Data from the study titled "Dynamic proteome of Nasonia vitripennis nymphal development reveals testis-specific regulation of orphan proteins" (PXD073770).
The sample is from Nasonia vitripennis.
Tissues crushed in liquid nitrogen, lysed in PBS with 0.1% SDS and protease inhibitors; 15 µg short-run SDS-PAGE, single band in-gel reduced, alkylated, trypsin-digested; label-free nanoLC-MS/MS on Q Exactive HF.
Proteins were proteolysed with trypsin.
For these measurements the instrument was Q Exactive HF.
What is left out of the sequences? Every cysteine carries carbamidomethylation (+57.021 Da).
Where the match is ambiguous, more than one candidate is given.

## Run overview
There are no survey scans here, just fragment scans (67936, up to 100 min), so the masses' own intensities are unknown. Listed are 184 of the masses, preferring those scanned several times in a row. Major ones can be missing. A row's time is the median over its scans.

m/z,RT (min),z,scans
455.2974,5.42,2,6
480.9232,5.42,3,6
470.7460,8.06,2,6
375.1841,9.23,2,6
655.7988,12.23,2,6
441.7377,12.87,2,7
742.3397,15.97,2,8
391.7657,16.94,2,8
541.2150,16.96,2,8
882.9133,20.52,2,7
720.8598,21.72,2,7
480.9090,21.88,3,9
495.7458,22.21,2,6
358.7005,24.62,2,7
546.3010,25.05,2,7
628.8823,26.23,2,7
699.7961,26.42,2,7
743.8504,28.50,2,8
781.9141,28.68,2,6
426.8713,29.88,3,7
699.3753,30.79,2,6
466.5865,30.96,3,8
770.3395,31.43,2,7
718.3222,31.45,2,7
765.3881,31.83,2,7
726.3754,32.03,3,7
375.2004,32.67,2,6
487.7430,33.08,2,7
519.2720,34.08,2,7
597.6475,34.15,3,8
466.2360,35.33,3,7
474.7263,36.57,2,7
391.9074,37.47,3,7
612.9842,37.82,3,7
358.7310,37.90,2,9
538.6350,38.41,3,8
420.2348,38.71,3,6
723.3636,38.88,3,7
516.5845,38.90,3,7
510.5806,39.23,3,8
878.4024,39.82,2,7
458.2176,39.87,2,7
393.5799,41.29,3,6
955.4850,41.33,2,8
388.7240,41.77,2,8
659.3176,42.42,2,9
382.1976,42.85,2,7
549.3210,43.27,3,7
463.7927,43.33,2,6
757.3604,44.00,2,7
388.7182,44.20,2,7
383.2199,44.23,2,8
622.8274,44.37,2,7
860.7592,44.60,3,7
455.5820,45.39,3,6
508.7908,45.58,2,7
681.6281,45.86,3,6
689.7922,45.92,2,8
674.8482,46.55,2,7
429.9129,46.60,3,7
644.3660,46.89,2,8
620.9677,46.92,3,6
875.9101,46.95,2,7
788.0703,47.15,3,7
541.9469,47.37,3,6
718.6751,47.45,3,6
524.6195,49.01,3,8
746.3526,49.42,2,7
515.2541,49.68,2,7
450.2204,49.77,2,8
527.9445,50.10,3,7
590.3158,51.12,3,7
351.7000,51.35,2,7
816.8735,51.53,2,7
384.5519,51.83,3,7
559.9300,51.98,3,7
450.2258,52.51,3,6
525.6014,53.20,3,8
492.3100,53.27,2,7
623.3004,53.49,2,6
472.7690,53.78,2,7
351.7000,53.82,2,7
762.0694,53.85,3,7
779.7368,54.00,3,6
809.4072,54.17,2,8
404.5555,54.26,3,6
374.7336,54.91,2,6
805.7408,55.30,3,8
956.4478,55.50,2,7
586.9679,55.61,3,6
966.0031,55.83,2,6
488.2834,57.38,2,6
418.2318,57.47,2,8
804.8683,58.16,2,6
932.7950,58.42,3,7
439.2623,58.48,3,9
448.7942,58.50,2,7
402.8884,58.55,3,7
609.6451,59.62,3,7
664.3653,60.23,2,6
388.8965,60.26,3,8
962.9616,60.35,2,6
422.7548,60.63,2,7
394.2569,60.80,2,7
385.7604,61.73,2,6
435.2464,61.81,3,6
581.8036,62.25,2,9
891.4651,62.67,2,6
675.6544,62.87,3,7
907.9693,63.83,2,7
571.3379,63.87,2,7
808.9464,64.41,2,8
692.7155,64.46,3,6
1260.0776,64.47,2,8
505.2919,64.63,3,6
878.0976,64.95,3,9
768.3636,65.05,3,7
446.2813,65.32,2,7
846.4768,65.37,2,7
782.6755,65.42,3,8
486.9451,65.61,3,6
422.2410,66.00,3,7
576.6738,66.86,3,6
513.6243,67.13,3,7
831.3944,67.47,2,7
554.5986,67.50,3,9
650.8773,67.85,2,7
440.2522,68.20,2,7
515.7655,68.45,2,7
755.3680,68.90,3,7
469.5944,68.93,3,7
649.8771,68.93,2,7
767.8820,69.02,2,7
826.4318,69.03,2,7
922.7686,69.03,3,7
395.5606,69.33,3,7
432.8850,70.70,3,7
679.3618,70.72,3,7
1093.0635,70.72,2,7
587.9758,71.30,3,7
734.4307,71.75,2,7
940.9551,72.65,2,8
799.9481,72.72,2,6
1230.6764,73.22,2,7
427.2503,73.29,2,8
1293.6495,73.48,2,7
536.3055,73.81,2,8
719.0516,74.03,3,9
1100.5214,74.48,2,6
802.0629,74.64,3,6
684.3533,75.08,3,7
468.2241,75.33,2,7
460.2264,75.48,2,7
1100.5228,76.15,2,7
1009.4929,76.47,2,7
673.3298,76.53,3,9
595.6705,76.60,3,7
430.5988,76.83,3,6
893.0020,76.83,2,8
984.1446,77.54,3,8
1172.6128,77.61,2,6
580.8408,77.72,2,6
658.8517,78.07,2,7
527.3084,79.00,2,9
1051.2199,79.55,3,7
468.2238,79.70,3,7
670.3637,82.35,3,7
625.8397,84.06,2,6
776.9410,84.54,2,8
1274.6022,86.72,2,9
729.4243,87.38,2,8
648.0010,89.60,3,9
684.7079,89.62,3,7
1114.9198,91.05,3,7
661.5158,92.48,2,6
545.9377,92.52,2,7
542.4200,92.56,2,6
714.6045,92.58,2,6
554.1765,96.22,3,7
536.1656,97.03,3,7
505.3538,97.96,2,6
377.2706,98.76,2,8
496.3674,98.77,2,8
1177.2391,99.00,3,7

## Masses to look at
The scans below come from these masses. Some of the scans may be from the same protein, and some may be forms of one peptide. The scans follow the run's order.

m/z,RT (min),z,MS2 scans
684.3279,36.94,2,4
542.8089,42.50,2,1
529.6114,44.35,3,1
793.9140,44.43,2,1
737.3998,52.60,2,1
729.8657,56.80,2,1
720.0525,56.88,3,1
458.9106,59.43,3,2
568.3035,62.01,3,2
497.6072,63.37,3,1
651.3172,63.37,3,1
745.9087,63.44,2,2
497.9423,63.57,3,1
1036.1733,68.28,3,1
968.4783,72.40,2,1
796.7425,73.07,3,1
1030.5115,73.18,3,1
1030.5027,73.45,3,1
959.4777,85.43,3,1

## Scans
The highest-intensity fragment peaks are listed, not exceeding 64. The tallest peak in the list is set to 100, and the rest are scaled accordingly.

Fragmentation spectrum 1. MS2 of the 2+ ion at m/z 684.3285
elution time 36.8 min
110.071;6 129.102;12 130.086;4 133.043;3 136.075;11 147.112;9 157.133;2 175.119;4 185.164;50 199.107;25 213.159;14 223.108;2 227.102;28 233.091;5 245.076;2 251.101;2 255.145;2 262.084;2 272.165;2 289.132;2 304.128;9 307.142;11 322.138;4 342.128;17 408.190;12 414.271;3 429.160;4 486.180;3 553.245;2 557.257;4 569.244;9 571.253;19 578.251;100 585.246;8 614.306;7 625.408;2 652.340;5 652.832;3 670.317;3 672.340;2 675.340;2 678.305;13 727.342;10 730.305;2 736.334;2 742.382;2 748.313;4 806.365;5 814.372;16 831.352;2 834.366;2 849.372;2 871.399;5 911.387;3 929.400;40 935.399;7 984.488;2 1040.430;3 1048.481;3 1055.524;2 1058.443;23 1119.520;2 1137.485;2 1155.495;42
Suggested sequence: VIPEDSGVYTCK, probability 99%
Peak annotations: 129.102 y1-H2O, 130.086 y1-NH3, 133.043 Imm-C(cam), 136.075 Imm-Y, 147.112 y1, 185.164 a2, 199.107 int PE-CO, 213.159 b2, 227.102 int PE, 245.076 int ED, 262.084 int TC, 289.132 y2-H2O, 307.142 y2, 342.128 int PED, 408.190 y3, 429.160 int PEDS, 486.180 int PEDSG, 553.245 y4-H2O, 569.244 y10-H2O 2+, 571.253 y4, 578.251 y10 2+, 585.246 int PEDSGV, 670.317 y5, 727.342 y6, 814.372 y7, 911.387 y8-H2O, 929.400 y8, 1040.430 y9-H2O, 1058.443 y9, 1137.485 y10-H2O, 1155.495 y10

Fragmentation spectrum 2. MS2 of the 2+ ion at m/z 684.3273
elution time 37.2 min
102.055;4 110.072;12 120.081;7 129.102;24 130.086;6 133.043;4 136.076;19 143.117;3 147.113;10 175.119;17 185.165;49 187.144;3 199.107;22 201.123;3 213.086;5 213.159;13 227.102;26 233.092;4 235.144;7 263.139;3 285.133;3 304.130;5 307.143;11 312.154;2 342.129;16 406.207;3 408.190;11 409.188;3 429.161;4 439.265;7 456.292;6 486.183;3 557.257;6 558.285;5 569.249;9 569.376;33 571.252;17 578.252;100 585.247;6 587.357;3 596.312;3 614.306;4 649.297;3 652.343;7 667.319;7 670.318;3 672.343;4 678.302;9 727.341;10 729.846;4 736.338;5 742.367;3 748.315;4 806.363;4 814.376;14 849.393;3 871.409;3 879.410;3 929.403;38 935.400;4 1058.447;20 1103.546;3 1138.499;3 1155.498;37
The same precursor as scan 1 and at about the same time. Recurring here: that scan's y4, y5, y6, y7, y8, y9, y10 and y10 2+.
Suggested sequence: VIPEDSGVYTCK, probability 99%
Peak annotations: 102.055 Imm-E, 129.102 y1-H2O, 130.086 y1-NH3, 133.043 Imm-C(cam), 136.076 Imm-Y, 147.113 y1, 185.165 a2, 199.107 int PE-CO, 213.159 b2, 227.102 int PE, 235.144 int VY-CO, 263.139 int VY, 307.143 y2, 342.129 int PED, 408.190 y3, 429.161 int PEDS, 486.183 int PEDSG, 569.249 y10-H2O 2+, 571.252 y4, 578.252 y10 2+, 585.247 int PEDSGV, 670.318 y5, 727.341 y6, 814.376 y7, 929.403 y8, 1058.447 y9, 1155.498 y10

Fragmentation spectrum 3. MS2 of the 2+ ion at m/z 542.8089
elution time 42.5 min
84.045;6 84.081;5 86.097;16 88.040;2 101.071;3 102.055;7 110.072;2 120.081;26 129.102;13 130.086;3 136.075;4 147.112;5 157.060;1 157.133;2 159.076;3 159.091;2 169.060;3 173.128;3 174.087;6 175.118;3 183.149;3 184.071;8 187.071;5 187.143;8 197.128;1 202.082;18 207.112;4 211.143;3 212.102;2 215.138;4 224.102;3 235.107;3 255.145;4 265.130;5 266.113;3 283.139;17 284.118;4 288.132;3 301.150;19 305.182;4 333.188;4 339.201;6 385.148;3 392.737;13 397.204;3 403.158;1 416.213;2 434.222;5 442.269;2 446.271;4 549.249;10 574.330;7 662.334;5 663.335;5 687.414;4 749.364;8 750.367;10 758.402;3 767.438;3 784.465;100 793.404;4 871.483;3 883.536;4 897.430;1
Suggested sequence: NSVPLQIGTR, probability 99%
Peak annotations: 84.045 Imm-Q-NH3, 86.097 Imm-L/I, 101.071 Imm-Q, 159.076 int GT, 174.087 a2, 175.118 y1, 183.149 int PL-CO, 184.071 b2-H2O, 197.128 int VP, 202.082 b2, 211.143 int PL, 283.139 b3-H2O, 301.150 b3, 333.188 y3, 339.201 int PLQ, 392.737 y7 2+, 442.269 y8 2+, 446.271 y4, 574.330 y5, 687.414 y6, 767.438 y7-NH3, 784.465 y7, 883.536 y8

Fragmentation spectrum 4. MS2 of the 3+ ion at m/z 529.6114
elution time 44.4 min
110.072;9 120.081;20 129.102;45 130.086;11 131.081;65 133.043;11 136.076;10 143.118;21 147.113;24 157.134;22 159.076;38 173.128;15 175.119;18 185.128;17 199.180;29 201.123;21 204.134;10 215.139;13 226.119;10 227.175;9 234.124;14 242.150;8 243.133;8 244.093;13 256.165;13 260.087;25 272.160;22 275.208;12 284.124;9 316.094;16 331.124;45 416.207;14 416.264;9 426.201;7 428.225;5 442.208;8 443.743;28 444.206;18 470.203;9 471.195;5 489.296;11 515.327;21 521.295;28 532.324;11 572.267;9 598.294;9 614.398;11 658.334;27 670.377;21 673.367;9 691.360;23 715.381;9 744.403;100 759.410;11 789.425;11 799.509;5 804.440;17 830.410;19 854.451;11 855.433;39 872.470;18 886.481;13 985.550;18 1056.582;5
Suggested sequence: SAISGDAIQPDAWKK, probability 99%
Peak annotations: 129.102 y1-H2O, 130.086 y1-NH3, 131.081 a2, 147.113 y1, 159.076 b2, 244.093 int GDA, 260.087 int SGD, 272.160 b3, 275.208 y2, 284.124 int PDA, 331.124 int SGDA, 428.225 y7-NH3 2+, 470.203 int PDAW, 532.324 y4, 598.294 int PDAWK, 658.334 y12 2+, 744.403 y6, 854.451 y7-H2O, 855.433 y7-NH3, 872.470 y7, 985.550 y8, 1056.582 y9

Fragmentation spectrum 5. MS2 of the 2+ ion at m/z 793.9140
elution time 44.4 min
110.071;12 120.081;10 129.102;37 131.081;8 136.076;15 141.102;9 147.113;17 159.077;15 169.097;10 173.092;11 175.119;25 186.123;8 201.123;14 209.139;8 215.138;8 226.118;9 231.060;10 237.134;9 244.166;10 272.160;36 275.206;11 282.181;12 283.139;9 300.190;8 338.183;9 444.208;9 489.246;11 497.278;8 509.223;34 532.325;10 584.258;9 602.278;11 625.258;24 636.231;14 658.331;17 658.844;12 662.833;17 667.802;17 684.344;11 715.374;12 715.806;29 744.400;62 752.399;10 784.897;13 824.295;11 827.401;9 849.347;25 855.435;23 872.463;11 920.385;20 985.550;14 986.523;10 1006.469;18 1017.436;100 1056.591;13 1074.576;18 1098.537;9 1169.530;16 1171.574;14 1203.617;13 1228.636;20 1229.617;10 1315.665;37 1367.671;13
The same neutral mass as scan 4, at another charge and at about the same time. The peaks in common include scan 4's y1, y2, y4, y6, y7, y8, y9 and y12 2+.
Suggested sequence: SAISGDAIQPDAWKK, probability 99%
Peak annotations: 129.102 y1-H2O, 131.081 a2, 147.113 y1, 159.077 b2, 244.166 a3, 272.160 b3, 275.206 y2, 532.325 y4, 602.278 b7, 658.331 y12 2+, 715.374 b8, 744.400 y6, 784.897 p-H2O 2+, 855.435 y7-NH3, 872.463 y7, 985.550 y8, 1056.591 y9, 1228.636 y11, 1315.665 y12

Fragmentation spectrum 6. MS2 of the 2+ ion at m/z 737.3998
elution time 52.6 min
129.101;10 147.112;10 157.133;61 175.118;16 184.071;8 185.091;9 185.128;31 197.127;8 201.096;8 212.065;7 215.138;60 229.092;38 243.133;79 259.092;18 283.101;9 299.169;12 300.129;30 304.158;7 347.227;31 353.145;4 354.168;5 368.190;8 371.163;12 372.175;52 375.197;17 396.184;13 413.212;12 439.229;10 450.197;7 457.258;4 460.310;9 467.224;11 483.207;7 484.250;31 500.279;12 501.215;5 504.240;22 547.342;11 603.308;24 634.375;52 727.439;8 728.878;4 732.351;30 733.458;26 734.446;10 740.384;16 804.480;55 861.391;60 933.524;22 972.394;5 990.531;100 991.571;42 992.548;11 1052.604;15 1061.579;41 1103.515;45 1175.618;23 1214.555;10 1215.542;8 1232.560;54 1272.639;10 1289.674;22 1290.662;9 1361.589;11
Suggested sequence: AINNAGEAVSSISLK, probability 99%
Peak annotations: 129.101 y1-H2O, 147.112 y1, 157.133 a2, 185.128 b2, 201.096 int NN-CO, 229.092 int NN, 299.169 b3, 300.129 int NNA, 347.227 y3, 396.184 b4-NH3, 413.212 b4, 460.310 y4, 467.224 b5-NH3, 484.250 b5, 547.342 y5, 634.375 y6, 728.878 p-NH3 2+, 804.480 y8, 933.524 y9, 1061.579 y11, 1175.618 y12, 1272.639 y13-NH3, 1289.674 y13
Probably mixed in: IEELEEEVEAER, 2+, precursor 737.85. Ions: 175.118 y1, 243.133 b2, 304.158 y2, 372.175 b3, 375.197 y3, 504.240 y4, 603.308 y5, 732.351 y6, 861.391 y7, 1103.515 y9, 1232.560 y10

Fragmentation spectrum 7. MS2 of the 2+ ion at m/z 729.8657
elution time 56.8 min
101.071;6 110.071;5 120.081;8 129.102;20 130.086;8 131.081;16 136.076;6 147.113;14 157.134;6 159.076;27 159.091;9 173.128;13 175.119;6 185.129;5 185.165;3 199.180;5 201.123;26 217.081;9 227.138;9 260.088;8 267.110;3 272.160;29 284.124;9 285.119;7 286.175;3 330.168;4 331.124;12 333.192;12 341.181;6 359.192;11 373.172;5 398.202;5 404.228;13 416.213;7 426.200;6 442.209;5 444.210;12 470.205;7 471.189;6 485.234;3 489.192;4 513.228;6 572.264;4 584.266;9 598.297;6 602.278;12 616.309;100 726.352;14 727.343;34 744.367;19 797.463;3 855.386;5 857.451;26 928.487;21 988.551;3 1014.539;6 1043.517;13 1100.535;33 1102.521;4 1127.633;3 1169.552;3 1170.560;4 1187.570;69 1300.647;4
Against scan 4, this peptide measures about 128.10 Da lighter. The peaks in common include that scan's b2, b3 and y1. Shifted by that mass: that scan's y4 to 404.228 (y3 here), y6 to 616.309 (y5 here), y7 to 744.367 (y6 here), y8 to 857.451 (y7 here), y9 to 928.487 (y8 here).
Suggested sequence: SAISGDAIQPDAWK, probability 99%
Peak annotations: 101.071 Imm-Q, 129.102 y1-H2O, 130.086 y1-NH3, 131.081 a2, 147.113 y1, 157.134 int AI-CO, 159.076 b2, 159.091 Imm-W, 173.128 int IS-CO, 185.129 int AI, 201.123 int IS, 260.088 int SGD, 272.160 b3, 284.124 int PDA, 331.124 int SGDA, 333.192 y2, 341.181 b4-H2O, 359.192 b4, 373.172 int ISGD, 398.202 b5-H2O, 404.228 y3, 416.213 b5, 470.205 int PDAW, 513.228 b6-H2O, 584.266 b7-H2O, 598.297 y5-H2O, 602.278 b7, 616.309 y5, 726.352 y6-H2O, 727.343 y6-NH3, 744.367 y6, 857.451 y7, 928.487 y8, 1043.517 y9, 1100.535 y10, 1169.552 y11-H2O, 1187.570 y11, 1300.647 y12

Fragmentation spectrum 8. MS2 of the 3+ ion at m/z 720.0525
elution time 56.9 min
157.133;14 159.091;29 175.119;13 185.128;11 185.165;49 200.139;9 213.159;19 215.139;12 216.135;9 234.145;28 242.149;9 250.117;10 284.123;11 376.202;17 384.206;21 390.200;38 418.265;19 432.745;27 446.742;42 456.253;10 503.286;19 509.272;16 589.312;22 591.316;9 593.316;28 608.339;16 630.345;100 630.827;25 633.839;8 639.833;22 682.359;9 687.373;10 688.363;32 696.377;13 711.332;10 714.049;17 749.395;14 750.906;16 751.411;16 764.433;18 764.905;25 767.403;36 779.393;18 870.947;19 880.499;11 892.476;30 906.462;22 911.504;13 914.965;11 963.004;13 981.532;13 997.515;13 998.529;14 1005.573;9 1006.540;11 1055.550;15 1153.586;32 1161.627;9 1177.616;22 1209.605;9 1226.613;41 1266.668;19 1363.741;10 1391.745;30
Suggested sequence: IADRHWLLGDTLHPDALSK, probability 99%
Peak annotations: 157.133 a2, 159.091 Imm-W, 185.128 b2, 215.139 int TL, 216.135 y2-H2O, 234.145 y2, 284.123 int PDA, 384.206 y7 2+, 390.200 b6 2+, 418.265 y4, 446.742 b7 2+, 456.253 b4, 503.286 b8 2+, 589.312 b10 2+, 593.316 b5, 630.345 y6, 630.827 b11-H2O 2+, 633.839 y12 2+, 639.833 b11 2+, 682.359 y18 3+, 687.373 b12-H2O 2+, 696.377 b12 2+, 714.049 p-H2O 3+, 749.395 y7-H2O, 764.905 b13 2+, 767.403 y7, 779.393 b6, 870.947 b15 2+, 892.476 b7, 906.462 b16 2+, 963.004 b17 2+, 981.532 y9, 997.515 b18-H2O 2+, 1005.573 b8, 1153.586 y11, 1177.616 b10, 1266.668 y12, 1363.741 a12, 1391.745 b12
Probably mixed in: VIGNGSFGVVYQAK, 2+, precursor 719.89. Ions: 213.159 b2, 509.272 y4, 608.339 y5, 764.433 y7, 911.504 y8, 998.529 y9, 1055.550 y10, 1226.613 y12

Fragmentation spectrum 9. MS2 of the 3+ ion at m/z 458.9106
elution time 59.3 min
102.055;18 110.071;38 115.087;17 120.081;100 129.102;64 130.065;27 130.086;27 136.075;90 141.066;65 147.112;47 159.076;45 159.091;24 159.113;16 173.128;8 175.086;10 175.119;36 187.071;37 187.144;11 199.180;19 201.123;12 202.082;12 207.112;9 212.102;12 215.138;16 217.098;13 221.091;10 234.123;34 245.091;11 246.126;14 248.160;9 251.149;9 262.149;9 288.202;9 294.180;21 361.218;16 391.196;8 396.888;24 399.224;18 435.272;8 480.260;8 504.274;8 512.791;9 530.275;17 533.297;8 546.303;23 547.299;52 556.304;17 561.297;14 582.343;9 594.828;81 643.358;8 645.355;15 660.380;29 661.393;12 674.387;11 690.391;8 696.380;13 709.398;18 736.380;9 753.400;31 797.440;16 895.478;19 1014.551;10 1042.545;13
Suggested sequence: ADPNLRVEWFK, probability 99%
Peak annotations: 102.055 Imm-E, 120.081 Imm-F, 129.102 y1-H2O, 130.086 y1-NH3, 147.112 y1, 159.076 a2, 159.091 Imm-W, 187.071 b2, 294.180 y2, 396.888 y9 3+, 480.260 y3, 546.303 y8 2+, 594.828 y9 2+, 709.398 int PNLRVE

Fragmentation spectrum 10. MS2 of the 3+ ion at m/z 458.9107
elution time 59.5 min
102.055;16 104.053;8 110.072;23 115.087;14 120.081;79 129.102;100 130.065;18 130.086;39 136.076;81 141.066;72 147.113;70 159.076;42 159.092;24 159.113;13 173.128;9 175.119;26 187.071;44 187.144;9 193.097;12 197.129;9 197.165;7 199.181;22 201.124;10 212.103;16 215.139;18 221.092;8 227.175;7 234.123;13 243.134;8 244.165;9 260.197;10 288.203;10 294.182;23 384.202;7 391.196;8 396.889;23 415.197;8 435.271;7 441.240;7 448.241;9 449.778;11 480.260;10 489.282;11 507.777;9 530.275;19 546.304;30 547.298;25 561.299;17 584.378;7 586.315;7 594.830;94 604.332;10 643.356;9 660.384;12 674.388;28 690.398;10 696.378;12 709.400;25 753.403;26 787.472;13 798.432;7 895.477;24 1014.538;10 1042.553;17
The same precursor as scan 9 and at about the same time. Recurring here: that scan's b2, y1, y2, y3, y8 2+, y9 2+ and y9 3+.
Suggested sequence: ADPNLRVEWFK, probability 99%
Peak annotations: 102.055 Imm-E, 120.081 Imm-F, 129.102 y1-H2O, 130.086 y1-NH3, 147.113 y1, 159.076 a2, 159.092 Imm-W, 187.071 b2, 294.182 y2, 396.889 y9 3+, 415.197 int VEW, 480.260 y3, 489.282 y7 2+, 546.304 y8 2+, 586.315 y9-NH3 2+, 594.830 y9 2+, 709.400 int PNLRVE

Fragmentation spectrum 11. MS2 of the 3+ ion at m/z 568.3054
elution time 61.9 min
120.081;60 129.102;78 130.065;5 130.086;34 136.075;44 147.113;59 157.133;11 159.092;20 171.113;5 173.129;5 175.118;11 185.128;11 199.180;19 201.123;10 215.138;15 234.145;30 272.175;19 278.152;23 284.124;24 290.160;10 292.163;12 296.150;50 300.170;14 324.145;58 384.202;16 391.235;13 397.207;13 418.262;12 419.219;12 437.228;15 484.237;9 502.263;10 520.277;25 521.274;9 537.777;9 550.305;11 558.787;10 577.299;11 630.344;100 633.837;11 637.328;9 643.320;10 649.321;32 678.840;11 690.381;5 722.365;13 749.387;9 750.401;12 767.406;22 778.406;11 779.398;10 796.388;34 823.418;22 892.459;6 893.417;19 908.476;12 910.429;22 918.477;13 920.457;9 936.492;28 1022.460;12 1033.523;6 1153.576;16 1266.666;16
Against scan 8, this peptide measures about 455.24 Da lighter. Recurring here: that scan's y2, y4, y6, y7, y7 2+, y11, y12 and y12 2+. Shifted by that mass, divided by the ion's charge: that scan's b6 to 324.145 (b2 here), b7 to 437.228 (b3 here), b10 to 722.365 (b6 here), b12 to 936.492 (b8 here), b15 2+ to 643.320 (b11 2+ here).
Suggested sequence: HWLLGDTLHPDALSK, probability 90%
Peak annotations: 129.102 y1-H2O, 130.086 y1-NH3, 147.113 y1, 157.133 int AL-CO, 159.092 Imm-W, 171.113 int LG, 185.128 int AL, 201.123 y4-NH3 2+, 215.138 int TL, 234.145 y2, 272.175 int WL-CO, 284.124 int PDA, 296.150 a2, 300.170 int WL, 324.145 b2, 384.202 y7 2+, 397.207 int PDAL, 418.262 y4, 419.219 b3-H2O, 437.228 b3, 484.237 int PDALS, 550.305 b4, 577.299 y11 2+, 630.344 y6, 633.837 y12 2+, 643.320 b11 2+, 678.840 b12 2+, 690.381 y13 2+, 722.365 b6, 749.387 y7-H2O, 767.406 y7, 823.418 b7, 918.477 b8-H2O, 936.492 b8, 1153.576 y11, 1266.666 y12
Probably mixed in: YKLATSENFEELMK, 3+, precursor 568.28. Ions: 278.152 y2, 292.163 b2, 391.235 y3, 520.277 y4, 649.321 y5, 796.388 y6, 910.429 y7

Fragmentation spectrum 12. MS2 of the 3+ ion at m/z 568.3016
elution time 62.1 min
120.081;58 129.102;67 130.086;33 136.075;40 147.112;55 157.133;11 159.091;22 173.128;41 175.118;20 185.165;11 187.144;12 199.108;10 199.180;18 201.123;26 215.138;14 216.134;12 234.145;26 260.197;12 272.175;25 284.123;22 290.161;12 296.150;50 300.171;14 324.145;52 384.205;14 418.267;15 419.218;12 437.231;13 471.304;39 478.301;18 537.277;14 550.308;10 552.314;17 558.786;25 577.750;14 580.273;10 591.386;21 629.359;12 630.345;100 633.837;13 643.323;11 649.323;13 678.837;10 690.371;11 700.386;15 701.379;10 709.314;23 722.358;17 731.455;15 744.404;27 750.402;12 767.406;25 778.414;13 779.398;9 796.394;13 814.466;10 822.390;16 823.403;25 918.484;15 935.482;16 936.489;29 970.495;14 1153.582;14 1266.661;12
The same precursor as scan 11 and at about the same time. Shared peaks include that scan's y4, y6, y7, y7 2+, y11, y12, y12 2+ and y13 2+.
Suggested sequence: HWLLGDTLHPDALSK, probability 99%
Peak annotations: 129.102 y1-H2O, 130.086 y1-NH3, 147.112 y1, 159.091 Imm-W, 187.144 int TL-CO, 201.123 y4-NH3 2+, 215.138 int TL, 216.134 y2-H2O, 234.145 y2, 272.175 int WL-CO, 284.123 int PDA, 296.150 a2, 300.171 int WL, 324.145 b2, 384.205 y7 2+, 418.267 y4, 419.218 b3-H2O, 437.231 b3, 537.277 b9 2+, 550.308 b4, 630.345 y6, 633.837 y12 2+, 643.323 b11 2+, 678.837 b12 2+, 690.371 y13 2+, 722.358 b6, 767.406 y7, 823.403 b7, 918.484 b8-H2O, 936.489 b8, 1153.582 y11, 1266.661 y12

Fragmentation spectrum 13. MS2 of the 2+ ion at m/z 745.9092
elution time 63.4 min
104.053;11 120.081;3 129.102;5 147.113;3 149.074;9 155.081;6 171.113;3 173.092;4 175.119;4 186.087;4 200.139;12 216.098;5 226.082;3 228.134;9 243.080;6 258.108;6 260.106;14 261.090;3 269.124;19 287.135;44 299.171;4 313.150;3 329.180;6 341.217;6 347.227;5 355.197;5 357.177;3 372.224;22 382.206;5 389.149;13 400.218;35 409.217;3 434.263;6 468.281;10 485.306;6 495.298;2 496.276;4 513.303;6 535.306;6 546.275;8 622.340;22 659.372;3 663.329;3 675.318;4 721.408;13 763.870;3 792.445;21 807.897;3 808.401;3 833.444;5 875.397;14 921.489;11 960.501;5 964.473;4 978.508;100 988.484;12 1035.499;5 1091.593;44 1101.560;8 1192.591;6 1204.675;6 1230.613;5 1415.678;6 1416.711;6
Suggested sequence: ATNLLGEAVSTSSLK, probability 99%
Peak annotations: 129.102 y1-H2O, 147.113 y1, 155.081 b2-H2O, 171.113 int LG, 173.092 b2, 200.139 int NL-CO, 216.098 int TN, 228.134 int NL, 258.108 int GEA, 269.124 b3-H2O, 287.135 b3, 329.180 int TNL, 341.217 int NLL, 347.227 y3, 357.177 int GEAV, 372.224 a4, 382.206 b4-H2O, 400.218 b4, 434.263 y4, 485.306 a5, 496.276 b5-NH3, 513.303 b5, 535.306 y5, 622.340 y6, 721.408 y7, 792.445 y8, 921.489 y9, 960.501 y10-H2O, 978.508 y10, 1091.593 y11, 1204.675 y12
Probably mixed in: MQEMVAQGQELIEAEHYAR, 3+, precursor 745.02. Ions: 175.119 y1, 260.106 b2, 389.149 b3, 409.217 y3, 546.275 y4, 675.318 y5, 875.397 y7, 988.484 y8, 1101.560 y9, 1230.613 y10

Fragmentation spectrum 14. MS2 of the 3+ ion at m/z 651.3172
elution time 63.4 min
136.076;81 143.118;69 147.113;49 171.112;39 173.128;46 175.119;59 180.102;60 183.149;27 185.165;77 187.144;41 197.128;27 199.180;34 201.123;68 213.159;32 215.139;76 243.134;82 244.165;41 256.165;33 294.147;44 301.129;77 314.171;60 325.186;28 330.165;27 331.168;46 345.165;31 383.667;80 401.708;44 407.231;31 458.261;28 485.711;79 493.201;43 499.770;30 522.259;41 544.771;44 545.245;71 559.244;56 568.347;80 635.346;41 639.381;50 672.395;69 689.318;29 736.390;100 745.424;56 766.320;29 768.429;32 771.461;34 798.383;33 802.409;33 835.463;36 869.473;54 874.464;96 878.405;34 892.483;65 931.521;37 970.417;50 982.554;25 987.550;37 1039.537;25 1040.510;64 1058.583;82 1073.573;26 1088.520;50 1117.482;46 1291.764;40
Suggested sequence: YHVNHDFGFVTLDIM[+15.9949]K, probability 99%
Peak annotations: 136.076 Imm-Y, 147.113 y1, 294.147 y2, 301.129 b2, 330.165 int TLD, 383.667 b6 2+, 407.231 y3, 458.261 y4-CH4SO, 485.711 b8 2+, 522.259 y4, 559.244 b9 2+, 635.346 y5, 672.395 y6-CH4SO, 736.390 y6, 766.320 b6, 771.461 y7-CH4SO, 835.463 y7, 970.417 b8, 1039.537 y9, 1117.482 b9
Probably mixed in: VAPEEHPVLLTEAPLNPK, 3+, precursor 652.03. Ions: 171.112 b2, 244.165 y2, 568.347 y5, 639.381 y6, 768.429 y7, 869.473 y8, 982.554 y9, 1291.764 y12

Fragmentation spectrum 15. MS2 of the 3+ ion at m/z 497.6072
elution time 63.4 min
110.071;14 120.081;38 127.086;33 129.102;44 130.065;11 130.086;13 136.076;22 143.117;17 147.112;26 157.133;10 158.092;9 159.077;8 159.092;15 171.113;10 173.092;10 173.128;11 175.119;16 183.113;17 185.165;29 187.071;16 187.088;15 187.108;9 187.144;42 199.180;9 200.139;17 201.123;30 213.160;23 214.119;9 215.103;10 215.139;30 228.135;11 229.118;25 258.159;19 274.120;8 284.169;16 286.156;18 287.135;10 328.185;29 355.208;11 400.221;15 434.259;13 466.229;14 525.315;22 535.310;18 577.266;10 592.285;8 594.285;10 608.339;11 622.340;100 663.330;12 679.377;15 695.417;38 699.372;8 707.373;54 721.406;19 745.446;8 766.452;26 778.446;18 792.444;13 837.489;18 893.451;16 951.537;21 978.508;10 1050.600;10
Same neutral mass as scan 13, in a different charge state and at about the same time. Recurring here: scan 13's b4, y1, y4, y5, y6, y7, y8 and y10.
Suggested sequence: ATNLLGEAVSTSSLK, probability 99%
Peak annotations: 129.102 y1-H2O, 130.086 y1-NH3, 147.112 y1, 173.092 b2, 287.135 b3, 400.221 b4, 434.259 y4, 535.310 y5, 622.340 y6, 699.372 b7, 721.406 y7, 792.444 y8, 978.508 y10
Probably mixed in: LDVLVNAAGIAVAHK, 3+, precursor 497.63. Ions: 229.118 b2, 284.169 y2, 328.185 b3, 355.208 y3, 525.315 y5, 695.417 y7, 766.452 y8, 837.489 y9, 951.537 y10, 1050.600 y11

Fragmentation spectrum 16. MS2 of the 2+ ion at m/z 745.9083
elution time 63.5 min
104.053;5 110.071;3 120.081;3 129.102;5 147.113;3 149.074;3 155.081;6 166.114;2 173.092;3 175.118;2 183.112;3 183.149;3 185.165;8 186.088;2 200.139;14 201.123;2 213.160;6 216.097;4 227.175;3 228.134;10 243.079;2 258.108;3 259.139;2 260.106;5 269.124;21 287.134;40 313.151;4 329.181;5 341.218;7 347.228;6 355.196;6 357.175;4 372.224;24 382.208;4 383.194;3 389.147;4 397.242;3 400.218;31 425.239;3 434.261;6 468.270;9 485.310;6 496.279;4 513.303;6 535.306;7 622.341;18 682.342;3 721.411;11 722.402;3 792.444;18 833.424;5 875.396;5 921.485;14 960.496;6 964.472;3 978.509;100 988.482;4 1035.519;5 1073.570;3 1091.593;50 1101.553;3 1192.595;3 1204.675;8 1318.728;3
The same precursor as scan 13 and at about the same time. Shared peaks include scan 13's y5, y6, y7, y8, y9, y10, y11 and y12.
Suggested sequence: ATNLLGEAVSTSSLK, probability 99%
Peak annotations: 129.102 y1-H2O, 147.113 y1, 155.081 b2-H2O, 173.092 b2, 183.112 int SL-H2O, 200.139 int NL-CO, 201.123 int SL, 216.097 int TN, 227.175 int LL, 228.134 int NL, 258.108 int GEA, 259.139 a3, 269.124 b3-H2O, 287.134 b3, 329.181 int TNL, 341.218 int NLL, 347.228 y3, 357.175 int GEAV, 372.224 a4, 382.208 b4-H2O, 383.194 b4-NH3, 400.218 b4, 434.261 y4, 485.310 a5, 496.279 b5-NH3, 513.303 b5, 535.306 y5, 622.341 y6, 682.342 b7-NH3, 721.411 y7, 792.444 y8, 921.485 y9, 960.496 y10-H2O, 978.509 y10, 1091.593 y11, 1204.675 y12, 1318.728 y13

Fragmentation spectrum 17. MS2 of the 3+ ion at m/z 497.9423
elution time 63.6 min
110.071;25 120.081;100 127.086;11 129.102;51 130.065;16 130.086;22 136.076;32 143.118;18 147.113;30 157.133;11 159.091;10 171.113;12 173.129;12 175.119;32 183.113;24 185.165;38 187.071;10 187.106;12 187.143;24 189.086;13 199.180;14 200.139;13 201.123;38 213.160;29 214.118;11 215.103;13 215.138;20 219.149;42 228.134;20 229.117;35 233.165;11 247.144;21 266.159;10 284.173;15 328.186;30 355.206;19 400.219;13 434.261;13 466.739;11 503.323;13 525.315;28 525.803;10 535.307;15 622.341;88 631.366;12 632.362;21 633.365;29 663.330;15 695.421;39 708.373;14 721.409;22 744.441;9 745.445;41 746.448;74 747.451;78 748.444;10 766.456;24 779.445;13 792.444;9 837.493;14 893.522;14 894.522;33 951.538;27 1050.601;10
Suggested sequence: ATNLLGEAVSTSSLK at M+1, probability 90%
Peak annotations: 129.102 y1-H2O, 130.086 y1-NH3, 147.113 y1, 400.219 b4, 434.261 y4, 535.307 y5, 622.341 y6, 721.409 y7, 792.444 y8

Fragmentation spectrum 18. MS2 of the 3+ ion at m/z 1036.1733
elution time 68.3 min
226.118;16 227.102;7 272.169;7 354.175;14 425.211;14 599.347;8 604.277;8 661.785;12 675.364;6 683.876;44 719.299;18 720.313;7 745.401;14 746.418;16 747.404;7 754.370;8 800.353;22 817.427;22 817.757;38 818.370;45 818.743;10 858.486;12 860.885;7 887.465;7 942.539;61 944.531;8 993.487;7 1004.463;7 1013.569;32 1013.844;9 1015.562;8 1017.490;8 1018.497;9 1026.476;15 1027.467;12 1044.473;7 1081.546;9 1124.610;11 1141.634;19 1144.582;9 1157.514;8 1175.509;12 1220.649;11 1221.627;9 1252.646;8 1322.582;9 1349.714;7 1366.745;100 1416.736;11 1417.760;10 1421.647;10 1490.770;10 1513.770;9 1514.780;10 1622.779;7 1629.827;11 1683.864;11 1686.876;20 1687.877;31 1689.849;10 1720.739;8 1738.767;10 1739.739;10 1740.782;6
Suggested sequence: EAEM[+15.9949]NKVPEMFVDTTPQQAPVFTTHLK at M+2, probability 90%
Peak annotations: 226.118 int PQ, 227.102 int PE, 354.175 int PQQ, 425.211 int PQQA, 599.347 y5, 604.277 int PEMFV, 661.785 b11 2+, 675.364 y12-NH3 2+, 683.876 y12 2+, 719.299 b6, 746.418 y6, 754.370 b7-CH4SO, 800.353 b7-H2O, 818.370 b7, 860.885 b15-H2O 2+, 942.539 y8, 1013.569 y9, 1044.473 b9, 1124.610 y10-NH3, 1141.634 y10, 1157.514 b10-H2O, 1175.509 b10, 1252.646 y11-NH3, 1322.582 b11, 1349.714 y12-NH3, 1366.745 y12, 1421.647 b12, 1683.864 y15, 1720.739 b15-H2O, 1738.767 b15

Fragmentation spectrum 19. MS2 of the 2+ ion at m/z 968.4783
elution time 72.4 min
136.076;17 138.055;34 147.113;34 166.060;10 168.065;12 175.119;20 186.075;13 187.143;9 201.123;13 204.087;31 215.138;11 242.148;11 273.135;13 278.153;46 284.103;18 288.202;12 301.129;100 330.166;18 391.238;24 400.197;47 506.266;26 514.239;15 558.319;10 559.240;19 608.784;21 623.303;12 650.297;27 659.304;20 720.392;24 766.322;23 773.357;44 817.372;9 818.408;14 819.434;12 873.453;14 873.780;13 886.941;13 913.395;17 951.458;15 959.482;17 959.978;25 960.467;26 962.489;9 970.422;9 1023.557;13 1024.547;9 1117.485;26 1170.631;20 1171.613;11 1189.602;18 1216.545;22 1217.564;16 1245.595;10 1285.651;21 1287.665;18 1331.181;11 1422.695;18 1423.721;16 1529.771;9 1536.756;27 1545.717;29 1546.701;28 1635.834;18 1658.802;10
Compared with scan 14, the neutral mass is about 15.99 Da lighter. Recurring here: that scan's b2, b6, b8, b9, b9 2+ and y1. Moved by the same mass: that scan's y2 to 278.153, y3 to 391.238, y4 to 506.266, y6 to 720.392, y9 to 1023.557.
Suggested sequence: YHVNHDFGFVTLDIMK, probability 99%
Peak annotations: 136.076 Imm-Y, 147.113 y1, 187.143 int TL-CO, 201.123 int VT, 215.138 int TL, 273.135 a2, 278.153 y2, 301.129 b2, 330.166 int TLD, 391.238 y3, 400.197 b3, 506.266 y4, 514.239 b4, 559.240 b9 2+, 608.784 b10 2+, 650.297 b11-H2O 2+, 659.304 b11 2+, 720.392 y6, 766.322 b6, 773.357 b13 2+, 818.408 y14 2+, 886.941 y15 2+, 913.395 b7, 959.482 p-H2O 2+, 959.978 p-NH3 2+, 970.422 b8, 1023.557 y9, 1117.485 b9, 1170.631 y10, 1216.545 b10, 1285.651 y11, 1422.695 y12, 1536.756 y13, 1545.717 b13, 1635.834 y14, 1658.802 b14

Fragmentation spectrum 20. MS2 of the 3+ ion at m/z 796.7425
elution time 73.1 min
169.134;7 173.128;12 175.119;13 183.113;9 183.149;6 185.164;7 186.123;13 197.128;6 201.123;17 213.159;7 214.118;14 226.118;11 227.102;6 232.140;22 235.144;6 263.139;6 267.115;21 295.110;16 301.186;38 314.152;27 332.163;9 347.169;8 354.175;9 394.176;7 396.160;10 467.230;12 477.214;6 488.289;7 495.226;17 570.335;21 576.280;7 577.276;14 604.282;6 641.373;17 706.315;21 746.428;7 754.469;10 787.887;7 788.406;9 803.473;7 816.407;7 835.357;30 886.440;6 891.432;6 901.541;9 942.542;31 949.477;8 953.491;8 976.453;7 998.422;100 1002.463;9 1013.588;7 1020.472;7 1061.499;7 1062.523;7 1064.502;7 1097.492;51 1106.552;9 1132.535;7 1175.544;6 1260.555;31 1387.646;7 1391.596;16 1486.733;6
Suggested sequence: VPEMFVDTTPQQAPVFTTHLK at M+2, probability 75% / something unlisted, probability 25%
Peak annotations: 169.134 a2, 197.128 b2, 604.282 b5, 746.428 y6, 942.542 y8, 1002.463 b9-H2O, 1013.588 y9, 1020.472 b9

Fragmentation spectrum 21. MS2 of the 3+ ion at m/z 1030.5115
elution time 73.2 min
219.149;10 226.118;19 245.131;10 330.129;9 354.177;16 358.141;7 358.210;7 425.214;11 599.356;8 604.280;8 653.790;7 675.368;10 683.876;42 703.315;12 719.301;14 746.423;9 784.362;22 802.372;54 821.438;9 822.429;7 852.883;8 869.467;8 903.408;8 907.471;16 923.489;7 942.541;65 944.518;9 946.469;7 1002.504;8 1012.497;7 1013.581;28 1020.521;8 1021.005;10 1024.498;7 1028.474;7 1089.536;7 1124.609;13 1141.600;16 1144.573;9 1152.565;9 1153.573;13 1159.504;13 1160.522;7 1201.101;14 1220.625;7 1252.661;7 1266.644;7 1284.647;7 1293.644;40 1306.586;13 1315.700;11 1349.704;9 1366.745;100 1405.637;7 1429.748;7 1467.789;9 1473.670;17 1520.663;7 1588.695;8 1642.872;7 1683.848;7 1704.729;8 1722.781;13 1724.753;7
Suggested sequence: EAEMNKVPEMFVDTTPQQAPVFTTHLK at M+1, probability 98%
Peak annotations: 226.118 int PQ, 330.129 b3, 354.177 int PQQ, 358.141 int PEM, 425.214 int PQQA, 599.356 y5, 604.280 int PEMFV, 653.790 b11 2+, 675.368 y12-NH3 2+, 683.876 y12 2+, 703.315 b6, 719.301 int PEMFVD, 746.423 y6, 784.362 b7-H2O, 802.372 b7, 852.883 b15-H2O 2+, 942.541 y8, 1013.581 y9, 1024.498 p-NH3 3+, 1028.474 b9, 1124.609 y10-NH3, 1159.504 b10, 1252.661 y11-NH3, 1306.586 b11, 1349.704 y12-NH3, 1366.745 y12, 1405.637 b12, 1467.789 y13, 1520.663 b13, 1683.848 y15, 1704.729 b15-H2O, 1722.781 b15

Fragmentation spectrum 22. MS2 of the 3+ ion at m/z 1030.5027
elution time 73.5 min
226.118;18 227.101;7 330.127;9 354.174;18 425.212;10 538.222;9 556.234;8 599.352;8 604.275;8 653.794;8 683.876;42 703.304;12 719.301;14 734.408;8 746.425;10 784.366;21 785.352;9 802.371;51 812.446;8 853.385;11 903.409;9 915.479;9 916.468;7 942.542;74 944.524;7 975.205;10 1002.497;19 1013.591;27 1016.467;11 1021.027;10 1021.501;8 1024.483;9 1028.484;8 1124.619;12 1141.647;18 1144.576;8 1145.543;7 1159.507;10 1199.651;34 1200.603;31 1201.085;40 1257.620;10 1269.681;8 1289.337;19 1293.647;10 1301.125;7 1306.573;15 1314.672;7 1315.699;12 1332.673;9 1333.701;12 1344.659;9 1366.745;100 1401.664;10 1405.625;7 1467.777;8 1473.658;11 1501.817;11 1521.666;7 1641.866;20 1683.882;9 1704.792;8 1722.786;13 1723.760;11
Suggested sequence: EAEMNKVPEMFVDTTPQQAPVFTTHLK at M+1, probability 99%
Peak annotations: 226.118 int PQ, 227.101 int PE, 330.127 b3, 354.174 int PQQ, 425.212 int PQQA, 599.352 y5, 604.275 int PEMFV, 653.794 b11 2+, 683.876 y12 2+, 703.304 b6, 719.301 int PEMFVD, 734.408 y13 2+, 746.425 y6, 784.366 b7-H2O, 785.352 b7-NH3, 802.371 b7, 853.385 b15-NH3 2+, 942.542 y8, 1013.591 y9, 1024.483 p-NH3 3+, 1028.484 b9, 1124.619 y10-NH3, 1141.647 y10, 1159.507 b10, 1269.681 y11, 1306.573 b11, 1314.672 y23 2+, 1366.745 y12, 1405.625 b12, 1467.777 y13, 1683.882 y15, 1704.792 b15-H2O, 1722.786 b15

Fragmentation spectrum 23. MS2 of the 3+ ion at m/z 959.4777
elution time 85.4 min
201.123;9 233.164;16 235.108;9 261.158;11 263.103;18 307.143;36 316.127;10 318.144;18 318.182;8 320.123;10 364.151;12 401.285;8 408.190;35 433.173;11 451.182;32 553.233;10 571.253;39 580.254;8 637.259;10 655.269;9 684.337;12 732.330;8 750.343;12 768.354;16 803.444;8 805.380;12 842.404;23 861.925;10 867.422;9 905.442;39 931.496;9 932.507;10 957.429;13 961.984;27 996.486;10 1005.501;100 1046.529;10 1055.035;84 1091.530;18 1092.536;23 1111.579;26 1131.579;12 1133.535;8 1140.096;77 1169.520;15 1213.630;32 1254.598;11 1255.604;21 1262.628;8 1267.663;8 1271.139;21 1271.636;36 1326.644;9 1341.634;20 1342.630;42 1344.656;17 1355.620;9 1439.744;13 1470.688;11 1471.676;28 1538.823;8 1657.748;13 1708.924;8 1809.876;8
Suggested sequence: STFDFGLVSLSINGLRPDDSAIYTCK, probability 99%
Peak annotations: 201.123 int SL, 235.108 int FD-CO, 263.103 int FD, 307.143 y2, 318.144 b3-H2O, 318.182 int FGL, 320.123 int DFG, 364.151 int TFD, 408.190 y3, 433.173 b4-H2O, 451.182 b4, 571.253 y4, 637.259 b6-H2O, 655.269 b6, 684.337 y5, 750.343 b7-H2O, 768.354 b7, 805.380 y14 2+, 842.404 y7, 861.925 y15 2+, 867.422 b8, 905.442 y16 2+, 957.429 y8, 961.984 y17 2+, 996.486 y18-H2O 2+, 1005.501 y18 2+, 1046.529 y19-NH3 2+, 1055.035 y19 2+, 1111.579 y20 2+, 1131.579 y21-NH3 2+, 1140.096 y21 2+, 1169.520 y10, 1213.630 y22 2+, 1262.628 y23-NH3 2+, 1267.663 b12, 1271.139 y23 2+, 1271.636 y23 2+ M+1, 1344.656 y24 2+, 1809.876 y16

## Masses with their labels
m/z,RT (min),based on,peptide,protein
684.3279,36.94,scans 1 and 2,VIPEDSGVYTCK,Titin (A0A7M7QQV0)
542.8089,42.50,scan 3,NSVPLQIGTR,Titin (A0A7M7QQV0)
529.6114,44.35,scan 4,SAISGDAIQPDAWKK,Titin (A0A7M7QQV0)
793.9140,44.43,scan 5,SAISGDAIQPDAWKK,Titin (A0A7M7QQV0)
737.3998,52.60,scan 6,AINNAGEAVSSISLK,Titin (A0A7M7QQV0)
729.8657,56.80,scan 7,SAISGDAIQPDAWK,Titin (A0A7M7QQV0)
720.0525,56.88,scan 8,IADRHWLLGDTLHPDALSK,Titin (A0A7M7QQV0)
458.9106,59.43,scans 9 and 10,ADPNLRVEWFK,Titin (A0A7M7QQV0)
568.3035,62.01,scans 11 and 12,HWLLGDTLHPDALSK,Titin (A0A7M7QQV0)
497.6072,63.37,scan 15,ATNLLGEAVSTSSLK,Titin (A0A7M7QQV0)
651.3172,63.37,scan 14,YHVNHDFGFVTLDIM[+15.9949]K,Titin (A0A7M7QQV0)
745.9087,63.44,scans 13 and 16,ATNLLGEAVSTSSLK,Titin (A0A7M7QQV0)
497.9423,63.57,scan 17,ATNLLGEAVSTSSLK at M+1,Titin (A0A7M7QQV0)
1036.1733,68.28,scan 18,EAEM[+15.9949]NKVPEMFVDTTPQQAPVFTTHLK at M+2,Titin (A0A7M7QQV0)
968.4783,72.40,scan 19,YHVNHDFGFVTLDIMK,Titin (A0A7M7QQV0)
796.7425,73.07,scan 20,VPEMFVDTTPQQAPVFTTHLK at M+2 (uncertain),"Titin (A0A7M7QQV0), if the peptide is right"
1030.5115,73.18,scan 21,EAEMNKVPEMFVDTTPQQAPVFTTHLK at M+1,Titin (A0A7M7QQV0)
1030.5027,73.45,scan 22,EAEMNKVPEMFVDTTPQQAPVFTTHLK at M+1,Titin (A0A7M7QQV0)
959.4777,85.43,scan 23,STFDFGLVSLSINGLRPDDSAIYTCK,Titin (A0A7M7QQV0)

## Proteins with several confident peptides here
- Scans 1, 2, 3, 4, 5, 6, 7, 8, 9, 10, 11, 12, 13, 14, 15, 16, 17, 18, 19, 21, 22 and 23: 12 peptides of Titin (A0A7M7QQV0). These scans cover residues 2529-2571, 2576-2590, 2595-2621, 2642-2662 and 2665-2724 of its 20151 residues. Scan 20 may belong here too.